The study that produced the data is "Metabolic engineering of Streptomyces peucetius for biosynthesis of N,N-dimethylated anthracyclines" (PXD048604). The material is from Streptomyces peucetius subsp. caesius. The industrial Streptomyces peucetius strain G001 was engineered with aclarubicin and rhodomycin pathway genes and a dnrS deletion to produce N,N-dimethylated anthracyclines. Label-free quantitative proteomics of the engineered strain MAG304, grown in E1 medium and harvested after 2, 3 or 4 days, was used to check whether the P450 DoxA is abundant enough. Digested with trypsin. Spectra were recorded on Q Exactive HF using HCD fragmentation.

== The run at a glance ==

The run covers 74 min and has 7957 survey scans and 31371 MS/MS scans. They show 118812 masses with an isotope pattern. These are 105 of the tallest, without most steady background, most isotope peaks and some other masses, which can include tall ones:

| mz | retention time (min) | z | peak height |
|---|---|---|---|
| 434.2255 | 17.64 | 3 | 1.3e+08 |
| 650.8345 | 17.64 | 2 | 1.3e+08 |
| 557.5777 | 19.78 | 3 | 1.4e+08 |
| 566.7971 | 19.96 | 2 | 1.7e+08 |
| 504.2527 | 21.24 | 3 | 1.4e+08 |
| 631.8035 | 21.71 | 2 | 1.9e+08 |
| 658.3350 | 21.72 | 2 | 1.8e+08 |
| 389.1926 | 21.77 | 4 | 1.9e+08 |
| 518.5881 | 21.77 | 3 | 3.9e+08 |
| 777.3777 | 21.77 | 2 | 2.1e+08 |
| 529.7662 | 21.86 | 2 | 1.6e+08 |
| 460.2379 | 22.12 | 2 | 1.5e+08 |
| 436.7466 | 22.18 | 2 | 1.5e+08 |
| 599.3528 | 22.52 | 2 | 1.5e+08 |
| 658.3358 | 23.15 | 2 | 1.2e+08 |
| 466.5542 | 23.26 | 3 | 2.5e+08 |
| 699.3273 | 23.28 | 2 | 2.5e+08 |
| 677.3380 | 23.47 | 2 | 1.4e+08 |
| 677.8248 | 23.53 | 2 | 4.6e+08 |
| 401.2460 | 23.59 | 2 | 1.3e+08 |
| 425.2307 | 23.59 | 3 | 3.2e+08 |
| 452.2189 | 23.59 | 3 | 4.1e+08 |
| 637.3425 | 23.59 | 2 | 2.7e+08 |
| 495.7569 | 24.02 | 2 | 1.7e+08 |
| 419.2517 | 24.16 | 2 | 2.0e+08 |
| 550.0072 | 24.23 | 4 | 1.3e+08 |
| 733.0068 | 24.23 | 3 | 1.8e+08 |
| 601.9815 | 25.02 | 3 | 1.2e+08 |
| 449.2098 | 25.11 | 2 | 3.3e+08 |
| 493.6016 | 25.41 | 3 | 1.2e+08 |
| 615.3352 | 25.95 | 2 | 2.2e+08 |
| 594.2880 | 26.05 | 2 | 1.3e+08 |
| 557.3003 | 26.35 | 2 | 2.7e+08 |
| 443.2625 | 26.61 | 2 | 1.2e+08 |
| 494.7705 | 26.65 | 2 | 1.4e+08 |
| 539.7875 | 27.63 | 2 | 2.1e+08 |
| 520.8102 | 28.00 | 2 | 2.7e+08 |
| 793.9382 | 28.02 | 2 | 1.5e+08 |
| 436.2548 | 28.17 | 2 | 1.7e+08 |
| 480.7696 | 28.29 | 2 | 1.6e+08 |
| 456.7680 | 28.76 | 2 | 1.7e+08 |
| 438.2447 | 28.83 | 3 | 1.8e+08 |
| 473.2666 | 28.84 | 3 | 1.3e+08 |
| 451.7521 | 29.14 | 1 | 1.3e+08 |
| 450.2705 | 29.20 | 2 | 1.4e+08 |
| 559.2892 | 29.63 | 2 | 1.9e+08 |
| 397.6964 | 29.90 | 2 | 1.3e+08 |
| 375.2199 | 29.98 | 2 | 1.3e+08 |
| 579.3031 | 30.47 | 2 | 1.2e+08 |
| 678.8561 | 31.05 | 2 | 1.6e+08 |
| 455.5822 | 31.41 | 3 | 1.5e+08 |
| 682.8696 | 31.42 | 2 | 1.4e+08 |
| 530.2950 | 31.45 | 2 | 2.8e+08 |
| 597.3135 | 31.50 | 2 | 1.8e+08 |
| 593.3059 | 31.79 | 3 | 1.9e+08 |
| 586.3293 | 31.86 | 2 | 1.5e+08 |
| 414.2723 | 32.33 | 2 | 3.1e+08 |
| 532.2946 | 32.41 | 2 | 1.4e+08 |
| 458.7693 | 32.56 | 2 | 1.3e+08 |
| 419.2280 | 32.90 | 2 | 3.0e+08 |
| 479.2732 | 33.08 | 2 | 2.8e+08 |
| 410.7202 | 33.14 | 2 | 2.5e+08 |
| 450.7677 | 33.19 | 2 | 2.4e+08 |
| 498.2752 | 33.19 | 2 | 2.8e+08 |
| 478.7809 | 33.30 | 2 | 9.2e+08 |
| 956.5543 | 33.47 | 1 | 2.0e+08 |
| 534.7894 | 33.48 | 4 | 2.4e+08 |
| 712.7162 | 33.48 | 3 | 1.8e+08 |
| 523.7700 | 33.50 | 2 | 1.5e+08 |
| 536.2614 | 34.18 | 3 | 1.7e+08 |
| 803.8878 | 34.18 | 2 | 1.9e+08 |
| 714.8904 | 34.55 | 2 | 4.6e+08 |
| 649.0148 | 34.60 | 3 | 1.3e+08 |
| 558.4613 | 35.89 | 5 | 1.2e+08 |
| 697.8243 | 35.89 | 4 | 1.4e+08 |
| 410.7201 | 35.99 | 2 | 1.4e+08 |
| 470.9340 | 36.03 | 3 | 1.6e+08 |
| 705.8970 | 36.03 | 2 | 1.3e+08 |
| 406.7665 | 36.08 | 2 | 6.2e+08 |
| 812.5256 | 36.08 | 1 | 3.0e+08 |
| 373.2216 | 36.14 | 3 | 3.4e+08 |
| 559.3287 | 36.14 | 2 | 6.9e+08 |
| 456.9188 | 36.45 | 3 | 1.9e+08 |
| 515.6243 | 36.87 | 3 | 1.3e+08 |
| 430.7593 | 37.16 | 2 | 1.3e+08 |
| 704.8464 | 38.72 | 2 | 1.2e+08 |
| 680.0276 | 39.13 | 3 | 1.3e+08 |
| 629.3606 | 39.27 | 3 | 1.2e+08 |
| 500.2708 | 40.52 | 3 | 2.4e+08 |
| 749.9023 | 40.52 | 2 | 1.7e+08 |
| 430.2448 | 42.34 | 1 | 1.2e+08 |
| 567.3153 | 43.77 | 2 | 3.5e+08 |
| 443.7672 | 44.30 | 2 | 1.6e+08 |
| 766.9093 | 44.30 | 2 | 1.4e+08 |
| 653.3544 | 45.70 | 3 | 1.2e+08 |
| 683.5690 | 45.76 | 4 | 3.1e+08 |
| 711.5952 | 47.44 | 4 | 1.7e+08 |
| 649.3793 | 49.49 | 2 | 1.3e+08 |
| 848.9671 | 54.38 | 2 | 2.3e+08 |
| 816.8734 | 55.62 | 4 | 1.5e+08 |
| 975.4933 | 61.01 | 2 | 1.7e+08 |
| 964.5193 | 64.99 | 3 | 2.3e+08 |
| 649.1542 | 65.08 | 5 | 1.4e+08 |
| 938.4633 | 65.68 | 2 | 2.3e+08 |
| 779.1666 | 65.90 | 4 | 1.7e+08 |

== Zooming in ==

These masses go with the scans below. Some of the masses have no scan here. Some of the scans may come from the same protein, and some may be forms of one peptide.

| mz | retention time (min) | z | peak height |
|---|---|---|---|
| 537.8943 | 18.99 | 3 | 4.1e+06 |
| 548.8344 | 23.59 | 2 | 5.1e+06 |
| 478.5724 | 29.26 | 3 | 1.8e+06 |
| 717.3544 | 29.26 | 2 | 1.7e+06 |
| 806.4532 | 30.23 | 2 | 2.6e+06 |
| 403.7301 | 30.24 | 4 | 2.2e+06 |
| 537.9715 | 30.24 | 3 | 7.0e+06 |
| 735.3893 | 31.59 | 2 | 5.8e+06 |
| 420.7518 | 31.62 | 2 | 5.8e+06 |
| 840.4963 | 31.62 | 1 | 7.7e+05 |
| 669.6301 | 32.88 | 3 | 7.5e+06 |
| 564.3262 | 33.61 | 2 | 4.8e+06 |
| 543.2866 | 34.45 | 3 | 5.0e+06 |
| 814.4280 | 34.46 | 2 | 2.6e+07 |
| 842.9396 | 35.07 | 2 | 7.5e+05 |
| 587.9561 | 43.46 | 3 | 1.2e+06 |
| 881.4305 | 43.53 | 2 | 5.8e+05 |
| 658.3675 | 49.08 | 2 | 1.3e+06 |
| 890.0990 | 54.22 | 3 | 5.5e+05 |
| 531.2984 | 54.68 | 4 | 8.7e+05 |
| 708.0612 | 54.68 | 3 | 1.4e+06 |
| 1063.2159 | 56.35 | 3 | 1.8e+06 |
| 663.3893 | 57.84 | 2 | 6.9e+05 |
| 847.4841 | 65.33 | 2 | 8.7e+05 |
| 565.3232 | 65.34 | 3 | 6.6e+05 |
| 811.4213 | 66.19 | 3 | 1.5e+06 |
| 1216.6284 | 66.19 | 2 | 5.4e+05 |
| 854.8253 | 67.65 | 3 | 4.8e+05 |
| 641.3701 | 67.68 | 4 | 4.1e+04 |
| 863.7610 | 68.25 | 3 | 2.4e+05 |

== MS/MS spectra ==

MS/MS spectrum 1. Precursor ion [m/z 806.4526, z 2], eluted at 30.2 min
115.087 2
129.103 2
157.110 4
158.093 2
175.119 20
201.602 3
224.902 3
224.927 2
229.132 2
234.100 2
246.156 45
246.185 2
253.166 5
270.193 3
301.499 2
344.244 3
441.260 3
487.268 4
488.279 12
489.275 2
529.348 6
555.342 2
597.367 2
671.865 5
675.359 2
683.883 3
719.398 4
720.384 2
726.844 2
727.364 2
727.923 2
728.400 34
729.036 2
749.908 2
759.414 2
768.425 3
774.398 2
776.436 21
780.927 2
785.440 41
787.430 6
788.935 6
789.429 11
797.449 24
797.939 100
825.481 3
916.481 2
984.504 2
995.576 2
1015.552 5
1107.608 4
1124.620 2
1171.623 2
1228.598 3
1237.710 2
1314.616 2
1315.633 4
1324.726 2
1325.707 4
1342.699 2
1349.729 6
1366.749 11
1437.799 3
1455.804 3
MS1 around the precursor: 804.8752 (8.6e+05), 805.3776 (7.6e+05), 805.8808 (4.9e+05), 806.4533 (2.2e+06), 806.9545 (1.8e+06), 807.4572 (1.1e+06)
Sequence: IRGNRVELGEIEAR
Reliability: 99%
Alternatives: none
Peaks accounted for:
- precursor-NH3 2+, 797.939
- y2, 246.156
- precursor-H2O 2+, 797.449
- y1, 175.119
- y4, 488.279
- b12, 1366.749
- b12-NH3, 1349.729
- y7, 787.430
- b2-NH3, 253.166
- y12 2+, 671.865
- y9, 1015.552
- b13 2+, 719.398
- y1-H2O, 157.110
- b10-NH3, 1107.608
- y12-NH3, 1325.707
- b4, 441.260
- b7, 825.481
- b2, 270.193
- b12 2+, 683.883
- b13, 1437.799
- b10, 1124.620
- y13 2+, 749.908
- y2-NH3, 229.132
- y10, 1171.623
- y12, 1342.699
- b12-NH3 2+, 675.359
- b5, 597.367
- b11, 1237.710
- y8, 916.481
- b9, 995.576
- y1-NH3, 158.093

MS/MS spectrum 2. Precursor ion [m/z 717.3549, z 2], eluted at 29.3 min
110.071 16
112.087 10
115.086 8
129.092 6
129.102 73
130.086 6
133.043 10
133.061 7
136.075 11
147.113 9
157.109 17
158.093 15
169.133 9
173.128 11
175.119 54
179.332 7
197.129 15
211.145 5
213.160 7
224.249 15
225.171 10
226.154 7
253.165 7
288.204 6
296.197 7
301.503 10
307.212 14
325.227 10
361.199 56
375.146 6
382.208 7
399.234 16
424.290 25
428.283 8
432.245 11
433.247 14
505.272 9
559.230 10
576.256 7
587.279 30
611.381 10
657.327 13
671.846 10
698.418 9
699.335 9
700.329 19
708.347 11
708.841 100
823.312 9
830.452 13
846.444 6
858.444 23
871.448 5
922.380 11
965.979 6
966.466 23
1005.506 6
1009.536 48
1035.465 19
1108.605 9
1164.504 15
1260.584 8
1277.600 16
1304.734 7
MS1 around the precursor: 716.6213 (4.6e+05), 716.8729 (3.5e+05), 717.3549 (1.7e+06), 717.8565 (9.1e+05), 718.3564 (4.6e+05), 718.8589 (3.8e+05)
Sequence: RLEIVSC[+57.0215]PSC[+57.0215]GR
Reliability: 99%
Alternatives: none
From: 4-hydroxy-3-methylbut-2-en-1-yl diphosphate synthase (flavodoxin) (ispG, A0ABY6IEX4)
Peaks accounted for:
- precursor-NH3 2+, 708.841
- y1, 175.119
- b7, 858.444
- y9, 1035.465
- y1-H2O, 157.109
- b3, 399.234
- y11, 1277.600
- y1-NH3, 158.093
- y10, 1164.504
- a7, 830.452
- y8, 922.380
- precursor-H2O 2+, 708.347
- b5, 611.381
- imm(R-NH3), 112.087
- imm(C(cam)), 133.043
- y5-NH3, 559.230
- y7, 823.312
- b6, 698.418
- y11-NH3, 1260.584
- b3-NH3, 382.208
- y5, 576.256
- b2-NH3, 253.165
- y3-NH3, 375.146

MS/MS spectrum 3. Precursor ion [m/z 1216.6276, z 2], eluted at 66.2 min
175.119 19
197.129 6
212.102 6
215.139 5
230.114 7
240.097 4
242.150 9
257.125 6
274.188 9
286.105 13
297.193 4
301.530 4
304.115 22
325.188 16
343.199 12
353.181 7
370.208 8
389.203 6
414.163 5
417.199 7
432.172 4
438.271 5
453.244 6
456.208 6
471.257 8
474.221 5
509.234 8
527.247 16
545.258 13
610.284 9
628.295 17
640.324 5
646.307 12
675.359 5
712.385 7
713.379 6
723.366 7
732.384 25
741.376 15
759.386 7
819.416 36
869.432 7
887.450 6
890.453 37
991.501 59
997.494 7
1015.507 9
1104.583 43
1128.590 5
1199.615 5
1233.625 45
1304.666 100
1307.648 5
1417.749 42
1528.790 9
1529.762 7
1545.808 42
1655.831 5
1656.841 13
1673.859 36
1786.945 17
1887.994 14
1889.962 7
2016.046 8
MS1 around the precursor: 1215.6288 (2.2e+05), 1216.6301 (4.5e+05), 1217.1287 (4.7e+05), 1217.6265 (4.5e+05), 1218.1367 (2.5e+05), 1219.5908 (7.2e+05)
Sequence: TSDIGATLQQIAELTASGC[+57.0215]QIVR
Reliability: 99%
Alternatives: none
From: 4-hydroxy-3-methylbut-2-en-1-yl diphosphate synthase (flavodoxin) (ispG, A0ABY6IEX4)
Peaks accounted for:
- y12, 1304.666
- y9, 991.501
- y11, 1233.625
- y10, 1104.583
- y14, 1545.808
- y13, 1417.749
- y8, 890.453
- y15, 1673.859
- y7, 819.416
- y6, 732.384
- b3, 304.115
- y1, 175.119
- b7-H2O, 628.295
- y16, 1786.945
- TLQ-H2O internal, 325.188
- b6-H2O, 527.247
- b8-H2O, 741.376
- y17, 1887.994
- b3-H2O, 286.105
- y15-NH3, 1656.841
- b6, 545.258
- TLQ internal, 343.199
- b7, 646.307
- y2, 274.188
- LQ internal, 242.150
- y14-NH3, 1528.790
- b10, 1015.507
- LQQ internal, 370.208
- TLQQ internal, 471.257
- y19, 2016.046
- b8, 759.386
- b10-H2O, 997.494
- b4, 417.199
- b9-H2O, 869.432
- GAT internal, 230.114
- QQ internal, 257.125
- GAT-H2O internal, 212.102
- a4, 389.203
- b9, 887.450
- b5-H2O, 456.208
- TL-H2O internal, 197.129
- TL internal, 215.139
- y5, 675.359
- b5, 474.221
- b11, 1128.590

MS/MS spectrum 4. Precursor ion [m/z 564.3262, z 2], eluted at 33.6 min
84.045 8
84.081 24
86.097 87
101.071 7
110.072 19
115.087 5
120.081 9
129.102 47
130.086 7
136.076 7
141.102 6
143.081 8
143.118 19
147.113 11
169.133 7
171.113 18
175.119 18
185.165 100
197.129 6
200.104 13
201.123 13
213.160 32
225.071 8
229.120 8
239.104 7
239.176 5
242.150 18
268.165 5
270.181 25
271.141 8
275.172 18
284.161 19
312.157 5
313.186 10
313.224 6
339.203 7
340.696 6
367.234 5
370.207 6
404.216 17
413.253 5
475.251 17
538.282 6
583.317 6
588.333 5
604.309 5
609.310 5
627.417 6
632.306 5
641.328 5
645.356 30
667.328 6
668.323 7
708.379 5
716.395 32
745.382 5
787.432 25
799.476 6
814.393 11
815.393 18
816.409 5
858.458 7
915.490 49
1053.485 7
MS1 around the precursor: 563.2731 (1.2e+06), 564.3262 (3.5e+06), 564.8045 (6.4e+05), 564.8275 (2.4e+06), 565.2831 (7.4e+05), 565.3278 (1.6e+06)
Sequence: VLGAAAGLAEGAK
Reliability: 99%
Alternatives: none
Peaks accounted for:
- a2, 185.165
- imm(L/I), 86.097
- y11, 915.490
- y1-H2O, 129.102
- b2, 213.160
- y8, 716.395
- y7, 645.356
- y9, 787.432
- b3, 270.181
- imm(K-NH3), 84.081
- LG-CO internal, 143.118
- LGA internal, 242.150
- LG internal, 171.113
- y3, 275.172
- y4, 404.216
- y5, 475.251
- GAA internal, 200.104
- y2-NH3, 201.123
- y1, 147.113
- LGAA internal, 313.186
- AA internal, 143.081
- imm(E-H2O), 84.045
- GAAA internal, 271.141
- y1-NH3, 130.086
- AA-CO internal, 115.087
- y6, 588.333

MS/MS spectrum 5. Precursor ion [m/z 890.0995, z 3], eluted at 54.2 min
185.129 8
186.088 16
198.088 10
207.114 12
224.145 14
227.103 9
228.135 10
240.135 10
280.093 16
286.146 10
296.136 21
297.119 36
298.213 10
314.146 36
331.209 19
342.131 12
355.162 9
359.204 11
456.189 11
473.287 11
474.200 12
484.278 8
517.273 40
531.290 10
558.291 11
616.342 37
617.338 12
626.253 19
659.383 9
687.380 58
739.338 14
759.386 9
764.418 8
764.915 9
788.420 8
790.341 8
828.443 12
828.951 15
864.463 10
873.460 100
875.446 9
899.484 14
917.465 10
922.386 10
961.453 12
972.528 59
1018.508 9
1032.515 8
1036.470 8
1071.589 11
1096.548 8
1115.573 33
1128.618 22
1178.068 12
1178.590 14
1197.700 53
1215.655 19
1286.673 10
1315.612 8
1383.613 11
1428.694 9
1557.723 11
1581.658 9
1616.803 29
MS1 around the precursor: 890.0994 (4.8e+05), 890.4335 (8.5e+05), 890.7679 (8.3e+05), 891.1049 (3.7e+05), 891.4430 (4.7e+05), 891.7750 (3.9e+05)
Sequence: QGQPEDFHIGGSEASGVVWAVGEGVR
Reliability: 99%
Alternatives: none
Peaks accounted for:
- y8, 873.460
- y9, 972.528
- y7, 687.380
- y5, 517.273
- y6, 616.342
- b3, 314.146
- b3-NH3, 297.119
- y17, 1616.803
- y11, 1128.618
- b3-H2O, 296.136
- y3, 331.209
- PEDFH internal, 626.253
- y12, 1215.655
- b2, 186.088
- PEDFHI internal, 739.338
- y23 2+, 1178.068
- PED internal, 342.131
- y10, 1071.589
- IGG internal, 228.135
- PE internal, 227.103
- QPE internal, 355.162
- b16-H2O 2+, 790.341

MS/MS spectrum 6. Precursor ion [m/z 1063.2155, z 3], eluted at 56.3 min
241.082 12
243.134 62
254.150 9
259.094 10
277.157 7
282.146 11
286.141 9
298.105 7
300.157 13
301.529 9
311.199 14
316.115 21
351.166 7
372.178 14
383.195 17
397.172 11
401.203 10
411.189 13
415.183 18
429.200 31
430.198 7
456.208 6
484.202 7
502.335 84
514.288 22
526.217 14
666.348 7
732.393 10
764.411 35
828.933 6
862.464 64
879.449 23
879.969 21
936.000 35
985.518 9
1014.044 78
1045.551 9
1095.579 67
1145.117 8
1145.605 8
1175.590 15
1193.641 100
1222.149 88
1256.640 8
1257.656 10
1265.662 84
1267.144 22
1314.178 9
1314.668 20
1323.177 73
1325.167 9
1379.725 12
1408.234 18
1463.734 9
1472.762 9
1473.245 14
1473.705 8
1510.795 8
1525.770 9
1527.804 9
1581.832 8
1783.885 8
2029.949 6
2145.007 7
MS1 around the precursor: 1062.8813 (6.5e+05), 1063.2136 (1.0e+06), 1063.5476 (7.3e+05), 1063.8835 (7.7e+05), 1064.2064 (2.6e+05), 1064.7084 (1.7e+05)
Sequence: IEEGLDSGPVYGVITEPVRPTDTSGDLLTR selected as M+1
Reliability: 99%
Alternatives: none
From: Methionyl-tRNA formyltransferase (fmt, A0ABY6I254)
Peaks accounted for:
- y22 2+, 1193.641
- y23 2+, 1222.149
- y24 2+, 1265.662
- y4, 502.335
- y19 2+, 1014.044
- y25 2+, 1323.177
- y20 2+, 1095.579
- y8, 862.464
- b2, 243.134
- y17 2+, 936.000
- y14 2+, 764.411
- b4, 429.200
- y16 2+, 879.449
- EEG internal, 316.115
- y12-NH3, 1314.668
- y27 2+, 1408.234
- EGLD internal, 415.183
- y11, 1175.590
- b3, 372.178
- EGL internal, 300.157
- b4-H2O, 411.189
- EE-H2O internal, 241.082
- y26 2+, 1379.725
- EGL-H2O internal, 282.146
- EE internal, 259.094
- a4, 401.203
- y28 2+, 1472.762
- y18 2+, 985.518
- y28-H2O 2+, 1463.734
- GLD internal, 286.141
- GPV internal, 254.150
- y25-H2O 2+, 1314.178
- y14, 1527.804
- y14-NH3, 1510.795
- y21 2+, 1145.117
- y24-H2O 2+, 1256.640
- y12 2+, 666.348
- EEG-H2O internal, 298.105
- y15 2+, 828.933

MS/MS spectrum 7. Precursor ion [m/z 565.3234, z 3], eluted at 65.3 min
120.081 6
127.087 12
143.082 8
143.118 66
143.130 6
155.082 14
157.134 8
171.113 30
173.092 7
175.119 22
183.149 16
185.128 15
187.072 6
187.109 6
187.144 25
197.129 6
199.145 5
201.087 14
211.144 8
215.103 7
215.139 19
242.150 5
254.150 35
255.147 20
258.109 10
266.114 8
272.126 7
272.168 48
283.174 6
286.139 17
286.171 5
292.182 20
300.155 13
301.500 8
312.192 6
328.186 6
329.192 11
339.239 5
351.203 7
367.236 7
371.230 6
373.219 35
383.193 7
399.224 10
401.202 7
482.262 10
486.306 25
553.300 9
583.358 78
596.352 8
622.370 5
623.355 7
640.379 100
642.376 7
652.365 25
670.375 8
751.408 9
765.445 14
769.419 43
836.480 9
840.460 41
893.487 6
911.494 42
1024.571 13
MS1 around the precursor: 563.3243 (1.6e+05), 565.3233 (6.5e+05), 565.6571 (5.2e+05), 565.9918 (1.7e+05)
Sequence: GLTLADVLAAEGPLTPR
Reliability: 99%
Alternatives: none
Peaks accounted for:
- y6, 640.379
- y5, 583.358
- a2, 143.118
- y2, 272.168
- y7, 769.419
- y9, 911.494
- y8, 840.460
- b3-H2O, 254.150
- y3, 373.219
- b2, 171.113
- y4, 486.306
- b7-H2O, 652.365
- LT-CO internal, 187.144
- y1, 175.119
- y2-NH3, 255.147
- y5 2+, 292.182
- LT internal, 215.139
- ADV internal, 286.139
- PL-CO internal, 183.149
- LA internal, 185.128
- AE internal, 201.087
- GP internal, 155.082
- b8-H2O, 765.445
- y10, 1024.571
- LAD internal, 300.155
- GP-CO internal, 127.087
- LADV internal, 399.224
- AEG internal, 258.109
- b6-H2O, 553.300
- y7-H2O, 751.408
- b9-H2O, 836.480
- b7, 670.375
- PL internal, 211.144
- AA internal, 143.082
- LA-CO internal, 157.134
- AE-CO internal, 173.092
- y6-NH3, 623.355
- AAE internal, 272.126
- b4-H2O, 367.236
- TLAD internal, 401.202
- DV internal, 215.103
- LT-H2O internal, 197.129
- AD internal, 187.072
- PLT internal, 312.192
- y9-H2O, 893.487
- y5-H2O 2+, 283.174
- DVL internal, 328.186
- DV-CO internal, 187.109
- y6-H2O, 622.370

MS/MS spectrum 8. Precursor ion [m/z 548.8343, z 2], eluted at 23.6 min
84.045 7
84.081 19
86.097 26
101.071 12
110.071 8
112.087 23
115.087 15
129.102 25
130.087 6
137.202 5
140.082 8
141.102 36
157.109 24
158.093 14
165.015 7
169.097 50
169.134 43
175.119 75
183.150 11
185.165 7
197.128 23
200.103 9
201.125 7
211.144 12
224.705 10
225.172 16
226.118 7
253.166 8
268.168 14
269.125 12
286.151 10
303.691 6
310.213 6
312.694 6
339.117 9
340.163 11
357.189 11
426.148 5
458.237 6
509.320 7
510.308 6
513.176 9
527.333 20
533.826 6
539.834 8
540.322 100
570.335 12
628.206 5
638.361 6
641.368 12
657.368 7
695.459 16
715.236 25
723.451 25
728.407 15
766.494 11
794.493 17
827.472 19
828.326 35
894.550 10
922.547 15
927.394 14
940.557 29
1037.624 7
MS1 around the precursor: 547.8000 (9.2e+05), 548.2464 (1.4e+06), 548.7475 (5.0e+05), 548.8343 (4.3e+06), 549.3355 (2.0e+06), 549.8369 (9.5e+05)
Sequence: RLVASPVAQR
Reliability: 99%
Alternatives: none
From: Methionyl-tRNA formyltransferase (fmt, A0ABY6I254)
Peaks accounted for:
- precursor-NH3 2+, 540.322
- y1, 175.119
- PV-CO internal, 169.134
- y9, 940.557
- imm(L/I), 86.097
- b7, 723.451
- y1-H2O, 157.109
- PV internal, 197.128
- imm(R-NH3), 112.087
- b5, 527.333
- y8, 827.472
- b8, 794.493
- a7, 695.459
- b9, 922.547
- y7, 728.407
- PVA internal, 268.168
- y1-NH3, 158.093
- imm(Q), 101.071
- y5, 570.335
- y3-NH3, 357.189
- a8, 766.494
- y2-NH3, 286.151
- a9, 894.550
- AQ internal, 200.103
- b2-NH3, 253.166
- b5-H2O, 509.320
- imm(Q-NH3), 84.045
- y6, 657.368
- b6-H2O 2+, 303.691
- b6 2+, 312.694
- b5-NH3, 510.308

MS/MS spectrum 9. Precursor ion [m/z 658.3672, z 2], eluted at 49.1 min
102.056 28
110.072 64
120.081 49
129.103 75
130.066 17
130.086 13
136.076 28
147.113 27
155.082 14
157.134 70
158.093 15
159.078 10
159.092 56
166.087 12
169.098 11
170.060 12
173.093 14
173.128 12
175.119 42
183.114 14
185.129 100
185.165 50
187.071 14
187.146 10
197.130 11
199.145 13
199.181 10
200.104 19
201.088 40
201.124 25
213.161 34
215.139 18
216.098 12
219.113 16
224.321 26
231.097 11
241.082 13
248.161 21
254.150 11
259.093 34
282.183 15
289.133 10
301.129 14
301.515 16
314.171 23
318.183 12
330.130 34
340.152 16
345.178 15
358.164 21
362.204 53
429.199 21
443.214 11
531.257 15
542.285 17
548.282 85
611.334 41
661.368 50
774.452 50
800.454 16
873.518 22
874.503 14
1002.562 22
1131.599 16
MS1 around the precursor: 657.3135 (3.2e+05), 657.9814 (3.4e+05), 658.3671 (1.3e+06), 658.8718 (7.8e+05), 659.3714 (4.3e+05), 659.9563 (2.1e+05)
Sequence: IAEEVIIWNTK
Reliability: 99%
Alternatives: none
Peaks accounted for:
- b2, 185.129
- y4, 548.282
- y1-H2O, 129.103
- a2, 157.134
- imm(W), 159.092
- y3, 362.204
- y5, 661.368
- y6, 774.452
- AEE internal, 330.130
- imm(E), 102.056
- y1, 147.113
- b3, 314.171
- y8, 1002.562
- y7, 873.518
- AEEV internal, 429.199
- y2, 248.161
- EEV internal, 358.164
- b5, 542.285
- y9, 1131.599
- EEV-H2O internal, 340.152
- y3-NH3, 345.178
- y4-NH3, 531.257
- y1-NH3, 130.086
- b4, 443.214

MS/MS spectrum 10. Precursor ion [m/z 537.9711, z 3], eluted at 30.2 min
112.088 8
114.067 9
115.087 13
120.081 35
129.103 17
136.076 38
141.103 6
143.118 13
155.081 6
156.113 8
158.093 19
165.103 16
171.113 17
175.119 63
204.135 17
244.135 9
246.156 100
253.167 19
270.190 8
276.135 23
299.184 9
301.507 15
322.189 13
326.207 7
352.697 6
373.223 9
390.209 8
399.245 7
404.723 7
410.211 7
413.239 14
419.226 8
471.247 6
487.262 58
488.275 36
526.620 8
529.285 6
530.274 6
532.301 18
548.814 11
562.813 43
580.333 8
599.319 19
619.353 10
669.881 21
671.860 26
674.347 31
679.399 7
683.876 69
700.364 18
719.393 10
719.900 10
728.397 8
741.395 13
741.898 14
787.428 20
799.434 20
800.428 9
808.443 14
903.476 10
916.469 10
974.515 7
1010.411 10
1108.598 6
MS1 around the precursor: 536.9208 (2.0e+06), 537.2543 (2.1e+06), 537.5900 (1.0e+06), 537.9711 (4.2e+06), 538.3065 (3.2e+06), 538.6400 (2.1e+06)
The same neutral mass as scan 1, in a different charge state and at about the same time. Shared peaks include that scan's b12 2+, b13 2+, y1, y2, y4, y7, y8 and y12 2+.
Sequence: IRGNRVELGEIEAR
Reliability: 99%
Alternatives: none
Peaks accounted for:
- y2, 246.156
- b12 2+, 683.876
- y1, 175.119
- b10 2+, 562.813
- y4, 488.275
- y6, 674.347
- y12 2+, 671.860
- y7, 787.428
- b2-NH3, 253.167
- y1-NH3, 158.093
- y5-H2O, 599.319
- precursor-NH3 3+, 532.301
- LG internal, 171.113
- b7 2+, 413.239
- b7-NH3, 808.443
- y13-NH3 2+ isotope, 741.898
- LG-CO internal, 143.118
- y13-NH3 2+, 741.395
- b11 2+, 619.353
- b13 2+ isotope, 719.900
- b13 2+, 719.393
- y8, 916.469
- b5 2+, 299.184
- b5-NH3, 580.333
- b2, 270.190
- imm(R-NH3), 112.088
- b7-NH3 2+, 404.723
- b6-NH3, 679.399

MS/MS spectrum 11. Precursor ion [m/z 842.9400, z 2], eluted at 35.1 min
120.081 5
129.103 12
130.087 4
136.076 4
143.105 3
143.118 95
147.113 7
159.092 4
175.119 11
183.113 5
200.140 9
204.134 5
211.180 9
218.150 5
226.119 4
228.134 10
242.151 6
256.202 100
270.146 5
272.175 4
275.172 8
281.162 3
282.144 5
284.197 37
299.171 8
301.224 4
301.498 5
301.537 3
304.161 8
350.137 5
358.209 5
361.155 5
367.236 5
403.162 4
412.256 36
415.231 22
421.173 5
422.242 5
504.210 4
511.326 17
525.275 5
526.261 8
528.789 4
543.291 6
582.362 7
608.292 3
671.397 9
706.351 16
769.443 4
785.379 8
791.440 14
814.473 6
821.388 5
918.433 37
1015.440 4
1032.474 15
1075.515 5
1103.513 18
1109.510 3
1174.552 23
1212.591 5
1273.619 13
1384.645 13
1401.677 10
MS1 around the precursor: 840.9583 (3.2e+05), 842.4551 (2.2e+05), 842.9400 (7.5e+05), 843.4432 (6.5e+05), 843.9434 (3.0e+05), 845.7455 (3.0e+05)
Sequence: [+57.0215]-LIQVAANPDYQGPNK
Reliability: 70%
Alternatives: none
Peaks accounted for:
- a2, 256.202
- a1, 143.118
- y8, 918.433
- b2, 284.197
- b3, 412.256
- y11, 1174.552
- y4, 415.231
- y10, 1103.513
- b4, 511.326
- y6, 706.351
- y9, 1032.474
- y13-NH3, 1384.645
- y12, 1273.619
- y1-H2O, 129.103
- y13, 1401.677
- QV internal, 228.134
- QV-CO internal, 200.140
- QVA internal, 299.171
- y5-NH3, 526.261
- y1, 147.113
- b5, 582.362
- y5, 543.291
- IQ internal, 242.151
- y3, 358.209
- y7, 821.388
- y1-NH3, 130.087
- PDYQ internal, 504.210
- y9-NH3, 1015.440
- imm(Y), 136.076

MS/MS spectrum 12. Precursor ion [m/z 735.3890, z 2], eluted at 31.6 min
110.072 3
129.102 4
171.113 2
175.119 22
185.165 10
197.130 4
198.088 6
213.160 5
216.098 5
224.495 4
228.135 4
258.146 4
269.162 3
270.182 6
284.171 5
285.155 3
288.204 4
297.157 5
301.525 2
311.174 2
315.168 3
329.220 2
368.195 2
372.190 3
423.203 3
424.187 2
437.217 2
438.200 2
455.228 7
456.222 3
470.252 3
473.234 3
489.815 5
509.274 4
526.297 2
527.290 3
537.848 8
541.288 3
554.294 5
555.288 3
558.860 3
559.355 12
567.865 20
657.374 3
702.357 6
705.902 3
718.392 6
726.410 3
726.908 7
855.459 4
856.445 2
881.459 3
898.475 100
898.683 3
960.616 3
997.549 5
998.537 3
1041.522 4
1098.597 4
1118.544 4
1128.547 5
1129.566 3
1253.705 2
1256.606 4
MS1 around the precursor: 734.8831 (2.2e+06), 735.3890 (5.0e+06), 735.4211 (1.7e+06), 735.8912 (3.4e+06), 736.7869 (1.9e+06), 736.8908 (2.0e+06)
Sequence: SGINTVPVGQAEAAR
Reliability: 90%
Alternatives: none
From: Amino acid ABC transporter permease (OGH68_27320, A0ABY6ICR2)
Peaks accounted for:
- y9, 898.475
- y1, 175.119
- b5-H2O, 455.228
- NT-H2O internal, 198.088
- y7, 702.357
- NT internal, 216.098
- b6-H2O, 554.294
- y10, 997.549
- NTV-H2O internal, 297.157
- IN internal, 228.135
- b3, 258.146
- VP internal, 197.130
- y11, 1098.597
- b5, 473.234
- y11-NH3 2+, 541.288
- y9-NH3, 881.459
- b6-NH3, 555.288
- b4, 372.190
- GIN internal, 285.155
- NTV internal, 315.168
- GI internal, 171.113

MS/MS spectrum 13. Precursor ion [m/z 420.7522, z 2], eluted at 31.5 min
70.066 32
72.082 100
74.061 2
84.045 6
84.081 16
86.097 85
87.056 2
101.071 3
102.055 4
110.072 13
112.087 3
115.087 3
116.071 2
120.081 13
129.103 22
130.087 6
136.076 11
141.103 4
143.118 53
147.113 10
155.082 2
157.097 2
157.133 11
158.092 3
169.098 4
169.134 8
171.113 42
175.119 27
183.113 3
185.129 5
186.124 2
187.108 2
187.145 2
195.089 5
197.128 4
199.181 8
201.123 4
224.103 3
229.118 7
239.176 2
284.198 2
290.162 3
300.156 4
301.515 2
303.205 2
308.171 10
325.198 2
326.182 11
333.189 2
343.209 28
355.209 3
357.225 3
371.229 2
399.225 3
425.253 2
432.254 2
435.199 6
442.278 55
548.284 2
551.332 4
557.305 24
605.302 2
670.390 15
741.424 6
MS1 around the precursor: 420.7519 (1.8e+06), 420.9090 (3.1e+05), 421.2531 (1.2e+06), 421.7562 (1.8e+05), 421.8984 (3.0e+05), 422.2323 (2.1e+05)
Sequence: VALDVPAR
Reliability: 99%
Alternatives: none
From: Methionyl-tRNA formyltransferase (fmt, A0ABY6I254)
Peaks accounted for:
- imm(V), 72.082
- imm(L/I), 86.097
- y4, 442.278
- a2, 143.118
- b2, 171.113
- imm(P), 70.066
- y3, 343.209
- y1, 175.119
- y5, 557.305
- y6, 670.390
- y3-NH3, 326.182
- AL-CO internal, 157.133
- VP-CO internal, 169.134
- LD internal, 229.118
- y7, 741.424
- AL internal, 185.129
- VP internal, 197.128
- PA-CO internal, 141.103
- LD-CO internal, 201.123
- ALD internal, 300.156
- PA internal, 169.098
- y1-NH3, 158.092
- b4, 399.225
- imm(R-NH3), 112.087
- b3, 284.198
- y4-NH3, 425.253
- a4, 371.229
- y3-H2O, 325.198

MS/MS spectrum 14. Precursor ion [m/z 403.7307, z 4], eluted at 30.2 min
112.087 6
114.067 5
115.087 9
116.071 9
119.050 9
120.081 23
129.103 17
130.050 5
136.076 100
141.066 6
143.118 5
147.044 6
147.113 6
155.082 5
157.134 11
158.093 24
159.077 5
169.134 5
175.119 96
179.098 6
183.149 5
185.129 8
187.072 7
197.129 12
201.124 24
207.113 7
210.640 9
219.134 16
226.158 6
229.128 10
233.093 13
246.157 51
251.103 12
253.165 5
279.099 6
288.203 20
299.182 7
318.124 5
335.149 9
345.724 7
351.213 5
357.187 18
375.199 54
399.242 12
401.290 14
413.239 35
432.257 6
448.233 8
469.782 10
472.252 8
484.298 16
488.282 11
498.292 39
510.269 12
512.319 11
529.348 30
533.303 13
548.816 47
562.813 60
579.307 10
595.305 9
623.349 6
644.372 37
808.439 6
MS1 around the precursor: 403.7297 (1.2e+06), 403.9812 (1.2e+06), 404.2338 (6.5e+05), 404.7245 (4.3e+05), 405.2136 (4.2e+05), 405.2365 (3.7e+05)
The same neutral mass as scan 10, at another charge and at about the same time. Shared peaks include scan 10's b5 2+, b7 2+, b10 2+, y1, y2 and y4.
Sequence: IRGNRVELGEIEAR
Reliability: 99%
Alternatives: none
Peaks accounted for:
- y1, 175.119
- b10 2+, 562.813
- y3, 375.199
- y2, 246.157
- b9 2+, 498.292
- b7 2+, 413.239
- y1-NH3, 158.093
- y3-H2O, 357.187
- y4, 488.282
- y2-NH3, 229.128
- b8 2+, 469.782
- b5 2+, 299.182
- GE internal, 187.072
- b7-NH3, 808.439
- imm(R-NH3), 112.087
- y3-H2O 2+, 179.098
- b2-NH3, 253.165
- GE-CO internal, 159.077

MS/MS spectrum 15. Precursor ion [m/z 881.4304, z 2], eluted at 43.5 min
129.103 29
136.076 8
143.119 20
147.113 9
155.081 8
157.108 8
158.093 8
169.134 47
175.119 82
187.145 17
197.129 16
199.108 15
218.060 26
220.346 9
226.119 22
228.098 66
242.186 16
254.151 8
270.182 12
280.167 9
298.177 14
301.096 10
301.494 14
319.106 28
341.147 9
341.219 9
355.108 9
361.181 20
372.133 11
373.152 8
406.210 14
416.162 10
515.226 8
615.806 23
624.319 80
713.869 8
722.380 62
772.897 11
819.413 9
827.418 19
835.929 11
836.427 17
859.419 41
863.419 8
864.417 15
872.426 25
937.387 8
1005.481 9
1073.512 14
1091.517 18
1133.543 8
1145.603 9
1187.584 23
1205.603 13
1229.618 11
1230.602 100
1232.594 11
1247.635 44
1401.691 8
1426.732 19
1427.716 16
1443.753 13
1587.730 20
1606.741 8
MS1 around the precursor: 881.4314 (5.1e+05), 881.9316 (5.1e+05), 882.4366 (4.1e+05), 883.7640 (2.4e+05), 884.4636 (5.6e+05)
Sequence: GC[+57.0215]TPAPGAWTVFRGER
Reliability: 80%
Alternatives: none
From: Methionyl-tRNA formyltransferase (fmt, A0ABY6I254), if the peptide is right
Peaks accounted for:
- y1, 175.119
- y13 2+, 722.380
- b3, 319.106
- b2, 218.060
- precursor-H2O 2+, 872.426
- APG internal, 226.119
- y3, 361.181
- b15, 1587.730
- y13-NH3, 1426.732
- y13, 1443.753
- y14 2+, 772.897
- b3-H2O, 301.096
- b4, 416.162
- y1-NH3, 158.093
- y13-NH3 2+, 713.869
- b13, 1401.691
- y1-H2O, 157.108

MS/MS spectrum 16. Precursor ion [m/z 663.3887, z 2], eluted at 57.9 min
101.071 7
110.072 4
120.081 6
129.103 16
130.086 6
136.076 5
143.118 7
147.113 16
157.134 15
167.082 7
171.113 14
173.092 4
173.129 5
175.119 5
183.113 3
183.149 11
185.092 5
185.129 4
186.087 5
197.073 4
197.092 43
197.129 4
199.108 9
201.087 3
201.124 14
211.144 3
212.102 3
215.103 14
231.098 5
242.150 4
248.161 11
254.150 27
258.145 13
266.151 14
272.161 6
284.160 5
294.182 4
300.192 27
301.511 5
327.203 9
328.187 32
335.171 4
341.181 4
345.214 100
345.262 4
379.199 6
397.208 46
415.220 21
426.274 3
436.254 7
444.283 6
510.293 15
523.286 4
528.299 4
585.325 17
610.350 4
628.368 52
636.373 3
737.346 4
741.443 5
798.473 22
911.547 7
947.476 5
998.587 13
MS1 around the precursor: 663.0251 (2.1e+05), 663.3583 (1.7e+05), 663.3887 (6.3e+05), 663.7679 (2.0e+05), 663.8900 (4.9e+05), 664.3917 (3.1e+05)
Sequence: [+42.0106]-TAISLGIPSVPTK
Reliability: 99%
Alternatives: none
From: 4-hydroxy-3-methylbut-2-en-1-yl diphosphate synthase (flavodoxin) (ispG, A0ABY6IEX4)
Peaks accounted for:
- y3, 345.214
- y6, 628.368
- b4-H2O, 397.208
- b2-H2O, 197.092
- b3, 328.187
- a3, 300.192
- AIS-H2O internal, 254.150
- y8, 798.473
- b4, 415.220
- b6, 585.325
- y1, 147.113
- y1-H2O, 129.103
- b5-H2O, 510.293
- AI-CO internal, 157.134
- PSV-H2O internal, 266.151
- LG internal, 171.113
- IS internal, 201.124
- b2, 215.103
- SLG internal, 258.145
- y10, 998.587
- IP-CO internal, 183.149
- y2, 248.161
- PT internal, 199.108
- y3-H2O, 327.203
- LG-CO internal, 143.118
- PS-H2O internal, 167.082
- y4, 444.283
- y1-NH3, 130.086
- AIS internal, 272.161
- IS-CO internal, 173.129
- PS internal, 185.092
- PSV internal, 284.160
- VP internal, 197.129
- AI internal, 185.129
- b5, 528.299
- IP internal, 211.144
- y4-H2O, 426.274
- IS-H2O internal, 183.113

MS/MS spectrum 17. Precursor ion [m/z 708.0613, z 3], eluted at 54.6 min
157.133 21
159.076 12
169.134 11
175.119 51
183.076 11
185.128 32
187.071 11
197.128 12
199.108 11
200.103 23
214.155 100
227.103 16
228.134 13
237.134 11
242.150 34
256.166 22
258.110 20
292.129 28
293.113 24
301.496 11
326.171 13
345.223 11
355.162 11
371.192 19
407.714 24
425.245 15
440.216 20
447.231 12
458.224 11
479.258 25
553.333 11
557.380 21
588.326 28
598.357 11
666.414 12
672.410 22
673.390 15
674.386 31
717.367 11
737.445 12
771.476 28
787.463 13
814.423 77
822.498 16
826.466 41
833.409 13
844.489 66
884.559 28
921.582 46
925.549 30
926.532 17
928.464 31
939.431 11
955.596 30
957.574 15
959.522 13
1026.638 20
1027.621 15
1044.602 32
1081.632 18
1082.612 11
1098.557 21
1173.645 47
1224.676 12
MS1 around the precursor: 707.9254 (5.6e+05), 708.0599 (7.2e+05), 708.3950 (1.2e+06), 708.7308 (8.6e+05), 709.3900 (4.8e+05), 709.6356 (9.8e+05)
Sequence: KVQELLDVVGLNPEYIHR
Reliability: 99%
Alternatives: none
Peaks accounted for:
- y6, 814.423
- y1, 175.119
- b7, 826.466
- y7, 928.464
- y4, 588.326
- y6 2+, 407.714
- VVG internal, 256.166
- QEL internal, 371.192
- b10, 1081.632
- y5, 717.367
- b5, 598.357

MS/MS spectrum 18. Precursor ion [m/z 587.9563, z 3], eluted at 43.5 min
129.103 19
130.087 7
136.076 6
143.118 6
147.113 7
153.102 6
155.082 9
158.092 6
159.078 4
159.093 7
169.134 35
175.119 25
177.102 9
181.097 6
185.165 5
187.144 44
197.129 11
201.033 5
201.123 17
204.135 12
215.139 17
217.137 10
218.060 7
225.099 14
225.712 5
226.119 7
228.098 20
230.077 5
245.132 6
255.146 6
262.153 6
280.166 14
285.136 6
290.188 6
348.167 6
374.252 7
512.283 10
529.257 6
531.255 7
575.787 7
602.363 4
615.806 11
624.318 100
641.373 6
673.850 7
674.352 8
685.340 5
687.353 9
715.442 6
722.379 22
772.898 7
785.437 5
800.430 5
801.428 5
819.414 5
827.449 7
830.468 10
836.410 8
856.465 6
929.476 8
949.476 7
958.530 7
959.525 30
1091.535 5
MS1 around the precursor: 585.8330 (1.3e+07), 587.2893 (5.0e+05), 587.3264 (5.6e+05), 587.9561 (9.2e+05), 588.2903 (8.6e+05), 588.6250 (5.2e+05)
Sequence: GC[+57.0215]TPAPGAWTVFRGER
Reliability: 85%
Alternatives: none
From: Methionyl-tRNA formyltransferase (fmt, A0ABY6I254)
Peaks accounted for:
- y1, 175.119
- y13 2+, 722.379
- y12 2+ isotope, 674.352
- y14 2+, 772.898
- y12 2+, 673.850
- b2, 218.060
- imm(W), 159.093
- y1-NH3, 158.092
- y3 2+, 181.097

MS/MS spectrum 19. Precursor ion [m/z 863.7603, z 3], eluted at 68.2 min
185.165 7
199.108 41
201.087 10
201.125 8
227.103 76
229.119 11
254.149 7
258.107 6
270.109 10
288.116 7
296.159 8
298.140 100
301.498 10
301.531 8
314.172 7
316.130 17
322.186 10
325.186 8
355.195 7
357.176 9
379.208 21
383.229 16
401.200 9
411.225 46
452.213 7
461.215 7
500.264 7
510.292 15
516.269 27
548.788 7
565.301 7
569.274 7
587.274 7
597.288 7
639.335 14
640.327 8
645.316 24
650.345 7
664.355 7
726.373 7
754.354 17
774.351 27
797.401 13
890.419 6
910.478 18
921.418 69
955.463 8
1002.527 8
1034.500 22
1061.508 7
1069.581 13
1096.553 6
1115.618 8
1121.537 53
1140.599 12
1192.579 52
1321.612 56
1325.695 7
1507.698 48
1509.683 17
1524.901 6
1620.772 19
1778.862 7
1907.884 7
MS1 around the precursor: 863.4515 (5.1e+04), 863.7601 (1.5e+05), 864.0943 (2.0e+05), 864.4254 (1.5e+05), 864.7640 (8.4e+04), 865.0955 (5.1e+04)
Sequence: ATPEALVESALWEASLFEEHGFR
Reliability: 99%
Alternatives: none
From: 4-hydroxy-3-methylbut-2-en-1-yl diphosphate synthase (flavodoxin) (ispG, A0ABY6IEX4)
Peaks accounted for:
- PEA internal, 298.140
- PE internal, 227.103
- y7, 921.418
- y11, 1321.612
- y9, 1121.537
- y10, 1192.579
- y12, 1507.698
- PEAL internal, 411.225
- TP internal, 199.108
- y6, 774.351
- y4, 516.269
- y5, 645.316
- y8, 1034.500
- y3, 379.208
- y13, 1620.772
- WE internal, 316.130
- y12 2+, 754.354
- PEALV internal, 510.292
- PEALVE internal, 639.335
- VE internal, 229.119
- ESA-H2O internal, 270.109
- EA internal, 201.087
- y2, 322.186
- ESAL internal, 401.200
- EAL-H2O internal, 296.159
- ESA internal, 288.116
- y15, 1778.862
- y7 2+, 461.215
- EAL internal, 314.172
- y16, 1907.884
- b6-H2O, 565.301
- b5-H2O, 452.213
- b7-H2O, 664.355

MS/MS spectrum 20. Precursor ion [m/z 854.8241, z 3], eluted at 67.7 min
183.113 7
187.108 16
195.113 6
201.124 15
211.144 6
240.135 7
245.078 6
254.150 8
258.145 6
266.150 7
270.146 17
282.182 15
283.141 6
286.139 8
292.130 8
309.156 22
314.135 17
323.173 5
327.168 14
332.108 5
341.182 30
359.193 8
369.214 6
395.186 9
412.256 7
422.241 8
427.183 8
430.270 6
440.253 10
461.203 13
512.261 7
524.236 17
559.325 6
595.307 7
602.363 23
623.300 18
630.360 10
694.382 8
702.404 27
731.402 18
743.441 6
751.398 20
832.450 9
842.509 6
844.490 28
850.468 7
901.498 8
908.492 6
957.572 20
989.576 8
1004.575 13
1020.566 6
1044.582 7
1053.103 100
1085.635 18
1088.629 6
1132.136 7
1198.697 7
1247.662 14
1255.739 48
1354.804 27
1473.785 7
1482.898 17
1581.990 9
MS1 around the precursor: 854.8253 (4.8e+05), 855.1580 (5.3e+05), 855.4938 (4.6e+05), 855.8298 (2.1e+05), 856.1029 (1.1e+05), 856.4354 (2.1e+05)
Sequence: VSLSAPPAEEVKVGIQILESLNLR
Reliability: 99%
Alternatives: none
From: 4-hydroxy-3-methylbut-2-en-1-yl diphosphate synthase (flavodoxin) (ispG, A0ABY6IEX4)
Peaks accounted for:
- y19 2+, 1053.103
- y11, 1255.739
- y7, 844.490
- y12, 1354.804
- y5, 602.363
- y8, 957.572
- y9, 1085.635
- PPAEEV internal, 623.300
- y6, 731.402
- PPAEE internal, 524.236
- y13, 1482.898
- b2, 187.108
- b3-H2O, 282.182
- SL internal, 201.124
- y18 2+, 1004.575
- b5-H2O, 440.253
- SLSA internal, 359.193
- PAEE internal, 427.183
- y19-NH3 2+, 1044.582
- APP internal, 266.150
- SL-H2O internal, 183.113
- GIQI internal, 412.256
- y21 2+, 1132.136
- y20 2+, 1088.629
- b4-H2O, 369.214
- PP internal, 195.113

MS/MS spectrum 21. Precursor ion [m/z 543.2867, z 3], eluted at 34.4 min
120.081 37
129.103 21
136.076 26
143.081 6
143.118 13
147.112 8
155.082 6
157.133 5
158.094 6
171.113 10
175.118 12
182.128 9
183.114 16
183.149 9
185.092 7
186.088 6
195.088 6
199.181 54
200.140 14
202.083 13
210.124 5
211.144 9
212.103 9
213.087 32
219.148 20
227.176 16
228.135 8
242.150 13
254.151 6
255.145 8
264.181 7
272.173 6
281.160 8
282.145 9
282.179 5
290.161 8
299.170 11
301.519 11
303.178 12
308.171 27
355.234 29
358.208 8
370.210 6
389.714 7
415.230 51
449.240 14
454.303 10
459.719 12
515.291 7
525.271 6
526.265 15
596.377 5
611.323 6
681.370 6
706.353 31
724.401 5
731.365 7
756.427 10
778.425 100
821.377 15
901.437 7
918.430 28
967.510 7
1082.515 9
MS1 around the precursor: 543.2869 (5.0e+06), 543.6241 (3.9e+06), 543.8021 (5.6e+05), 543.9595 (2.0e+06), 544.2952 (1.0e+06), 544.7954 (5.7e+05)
Sequence: LIQVAANPDYQGPNK
Reliability: 99%
Alternatives: none
Peaks accounted for:
- a2, 199.181
- y4, 415.230
- y6, 706.353
- b3, 355.234
- y8, 918.430
- imm(Y), 136.076
- y1-H2O, 129.103
- b2, 227.176
- y5-NH3, 526.265
- y7, 821.377
- VAA internal, 242.150
- y8 2+, 459.719
- QVA internal, 299.170
- b4, 454.303
- y3, 358.208
- y1, 147.112
- QVAA internal, 370.210
- b6, 596.377

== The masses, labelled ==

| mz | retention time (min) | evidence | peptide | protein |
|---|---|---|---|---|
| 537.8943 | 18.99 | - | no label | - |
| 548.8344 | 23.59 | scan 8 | RLVASPVAQR | fmt |
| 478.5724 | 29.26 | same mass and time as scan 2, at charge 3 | RLEIVSC[+57.0215]PSC[+57.0215]GR | ispG |
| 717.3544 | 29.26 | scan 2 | RLEIVSC[+57.0215]PSC[+57.0215]GR | ispG |
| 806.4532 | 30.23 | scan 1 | IRGNRVELGEIEAR | - |
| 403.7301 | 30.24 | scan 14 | IRGNRVELGEIEAR | - |
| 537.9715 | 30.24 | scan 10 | IRGNRVELGEIEAR | - |
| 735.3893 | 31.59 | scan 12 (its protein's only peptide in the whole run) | SGINTVPVGQAEAAR | Amino acid ABC transporter permease (A0ABY6ICR2) (rests on one peptide) |
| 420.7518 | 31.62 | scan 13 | VALDVPAR | fmt |
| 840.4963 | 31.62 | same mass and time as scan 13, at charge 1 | VALDVPAR | fmt |
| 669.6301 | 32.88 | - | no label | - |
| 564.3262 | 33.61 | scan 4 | VLGAAAGLAEGAK | - |
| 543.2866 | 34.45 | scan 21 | LIQVAANPDYQGPNK | - |
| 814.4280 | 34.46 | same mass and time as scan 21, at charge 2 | LIQVAANPDYQGPNK | - |
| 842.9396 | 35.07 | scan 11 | [+57.0215]-LIQVAANPDYQGPNK (uncertain) | - |
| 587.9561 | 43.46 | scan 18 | GC[+57.0215]TPAPGAWTVFRGER | fmt |
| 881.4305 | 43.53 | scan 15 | GC[+57.0215]TPAPGAWTVFRGER (uncertain) | fmt, if the peptide is right |
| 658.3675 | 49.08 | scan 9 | IAEEVIIWNTK | - |
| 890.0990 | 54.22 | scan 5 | QGQPEDFHIGGSEASGVVWAVGEGVR | - |
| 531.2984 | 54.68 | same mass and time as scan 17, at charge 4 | KVQELLDVVGLNPEYIHR | - |
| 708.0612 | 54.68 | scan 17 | KVQELLDVVGLNPEYIHR | - |
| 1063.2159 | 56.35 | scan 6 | IEEGLDSGPVYGVITEPVRPTDTSGDLLTR selected as M+1 | fmt |
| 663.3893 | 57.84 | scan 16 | [+42.0106]-TAISLGIPSVPTK | ispG |
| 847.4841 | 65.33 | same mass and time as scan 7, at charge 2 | GLTLADVLAAEGPLTPR | - |
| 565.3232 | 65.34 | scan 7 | GLTLADVLAAEGPLTPR | - |
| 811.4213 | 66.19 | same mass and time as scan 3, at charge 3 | TSDIGATLQQIAELTASGC[+57.0215]QIVR | ispG |
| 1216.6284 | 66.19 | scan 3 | TSDIGATLQQIAELTASGC[+57.0215]QIVR | ispG |
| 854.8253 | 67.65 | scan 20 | VSLSAPPAEEVKVGIQILESLNLR | ispG |
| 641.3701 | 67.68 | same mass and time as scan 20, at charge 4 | VSLSAPPAEEVKVGIQILESLNLR | ispG |
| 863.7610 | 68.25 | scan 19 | ATPEALVESALWEASLFEEHGFR | ispG |

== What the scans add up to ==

- Scans 2, 3, 16, 19 and 20: 5 peptides of 4-hydroxy-3-methylbut-2-en-1-yl diphosphate synthase (flavodoxin) (ispG, A0ABY6IEX4). These scans cover residues 2-14, 47-69, 162-184, 248-271 and 274-285 of its 389 residues.
- Scans 6, 8, 13 and 18: 4 peptides of Methionyl-tRNA formyltransferase (fmt, A0ABY6I254). These scans cover residues 43-52, 95-102, 139-168 and 227-242 of its 314 residues. Scan 15 may belong here too.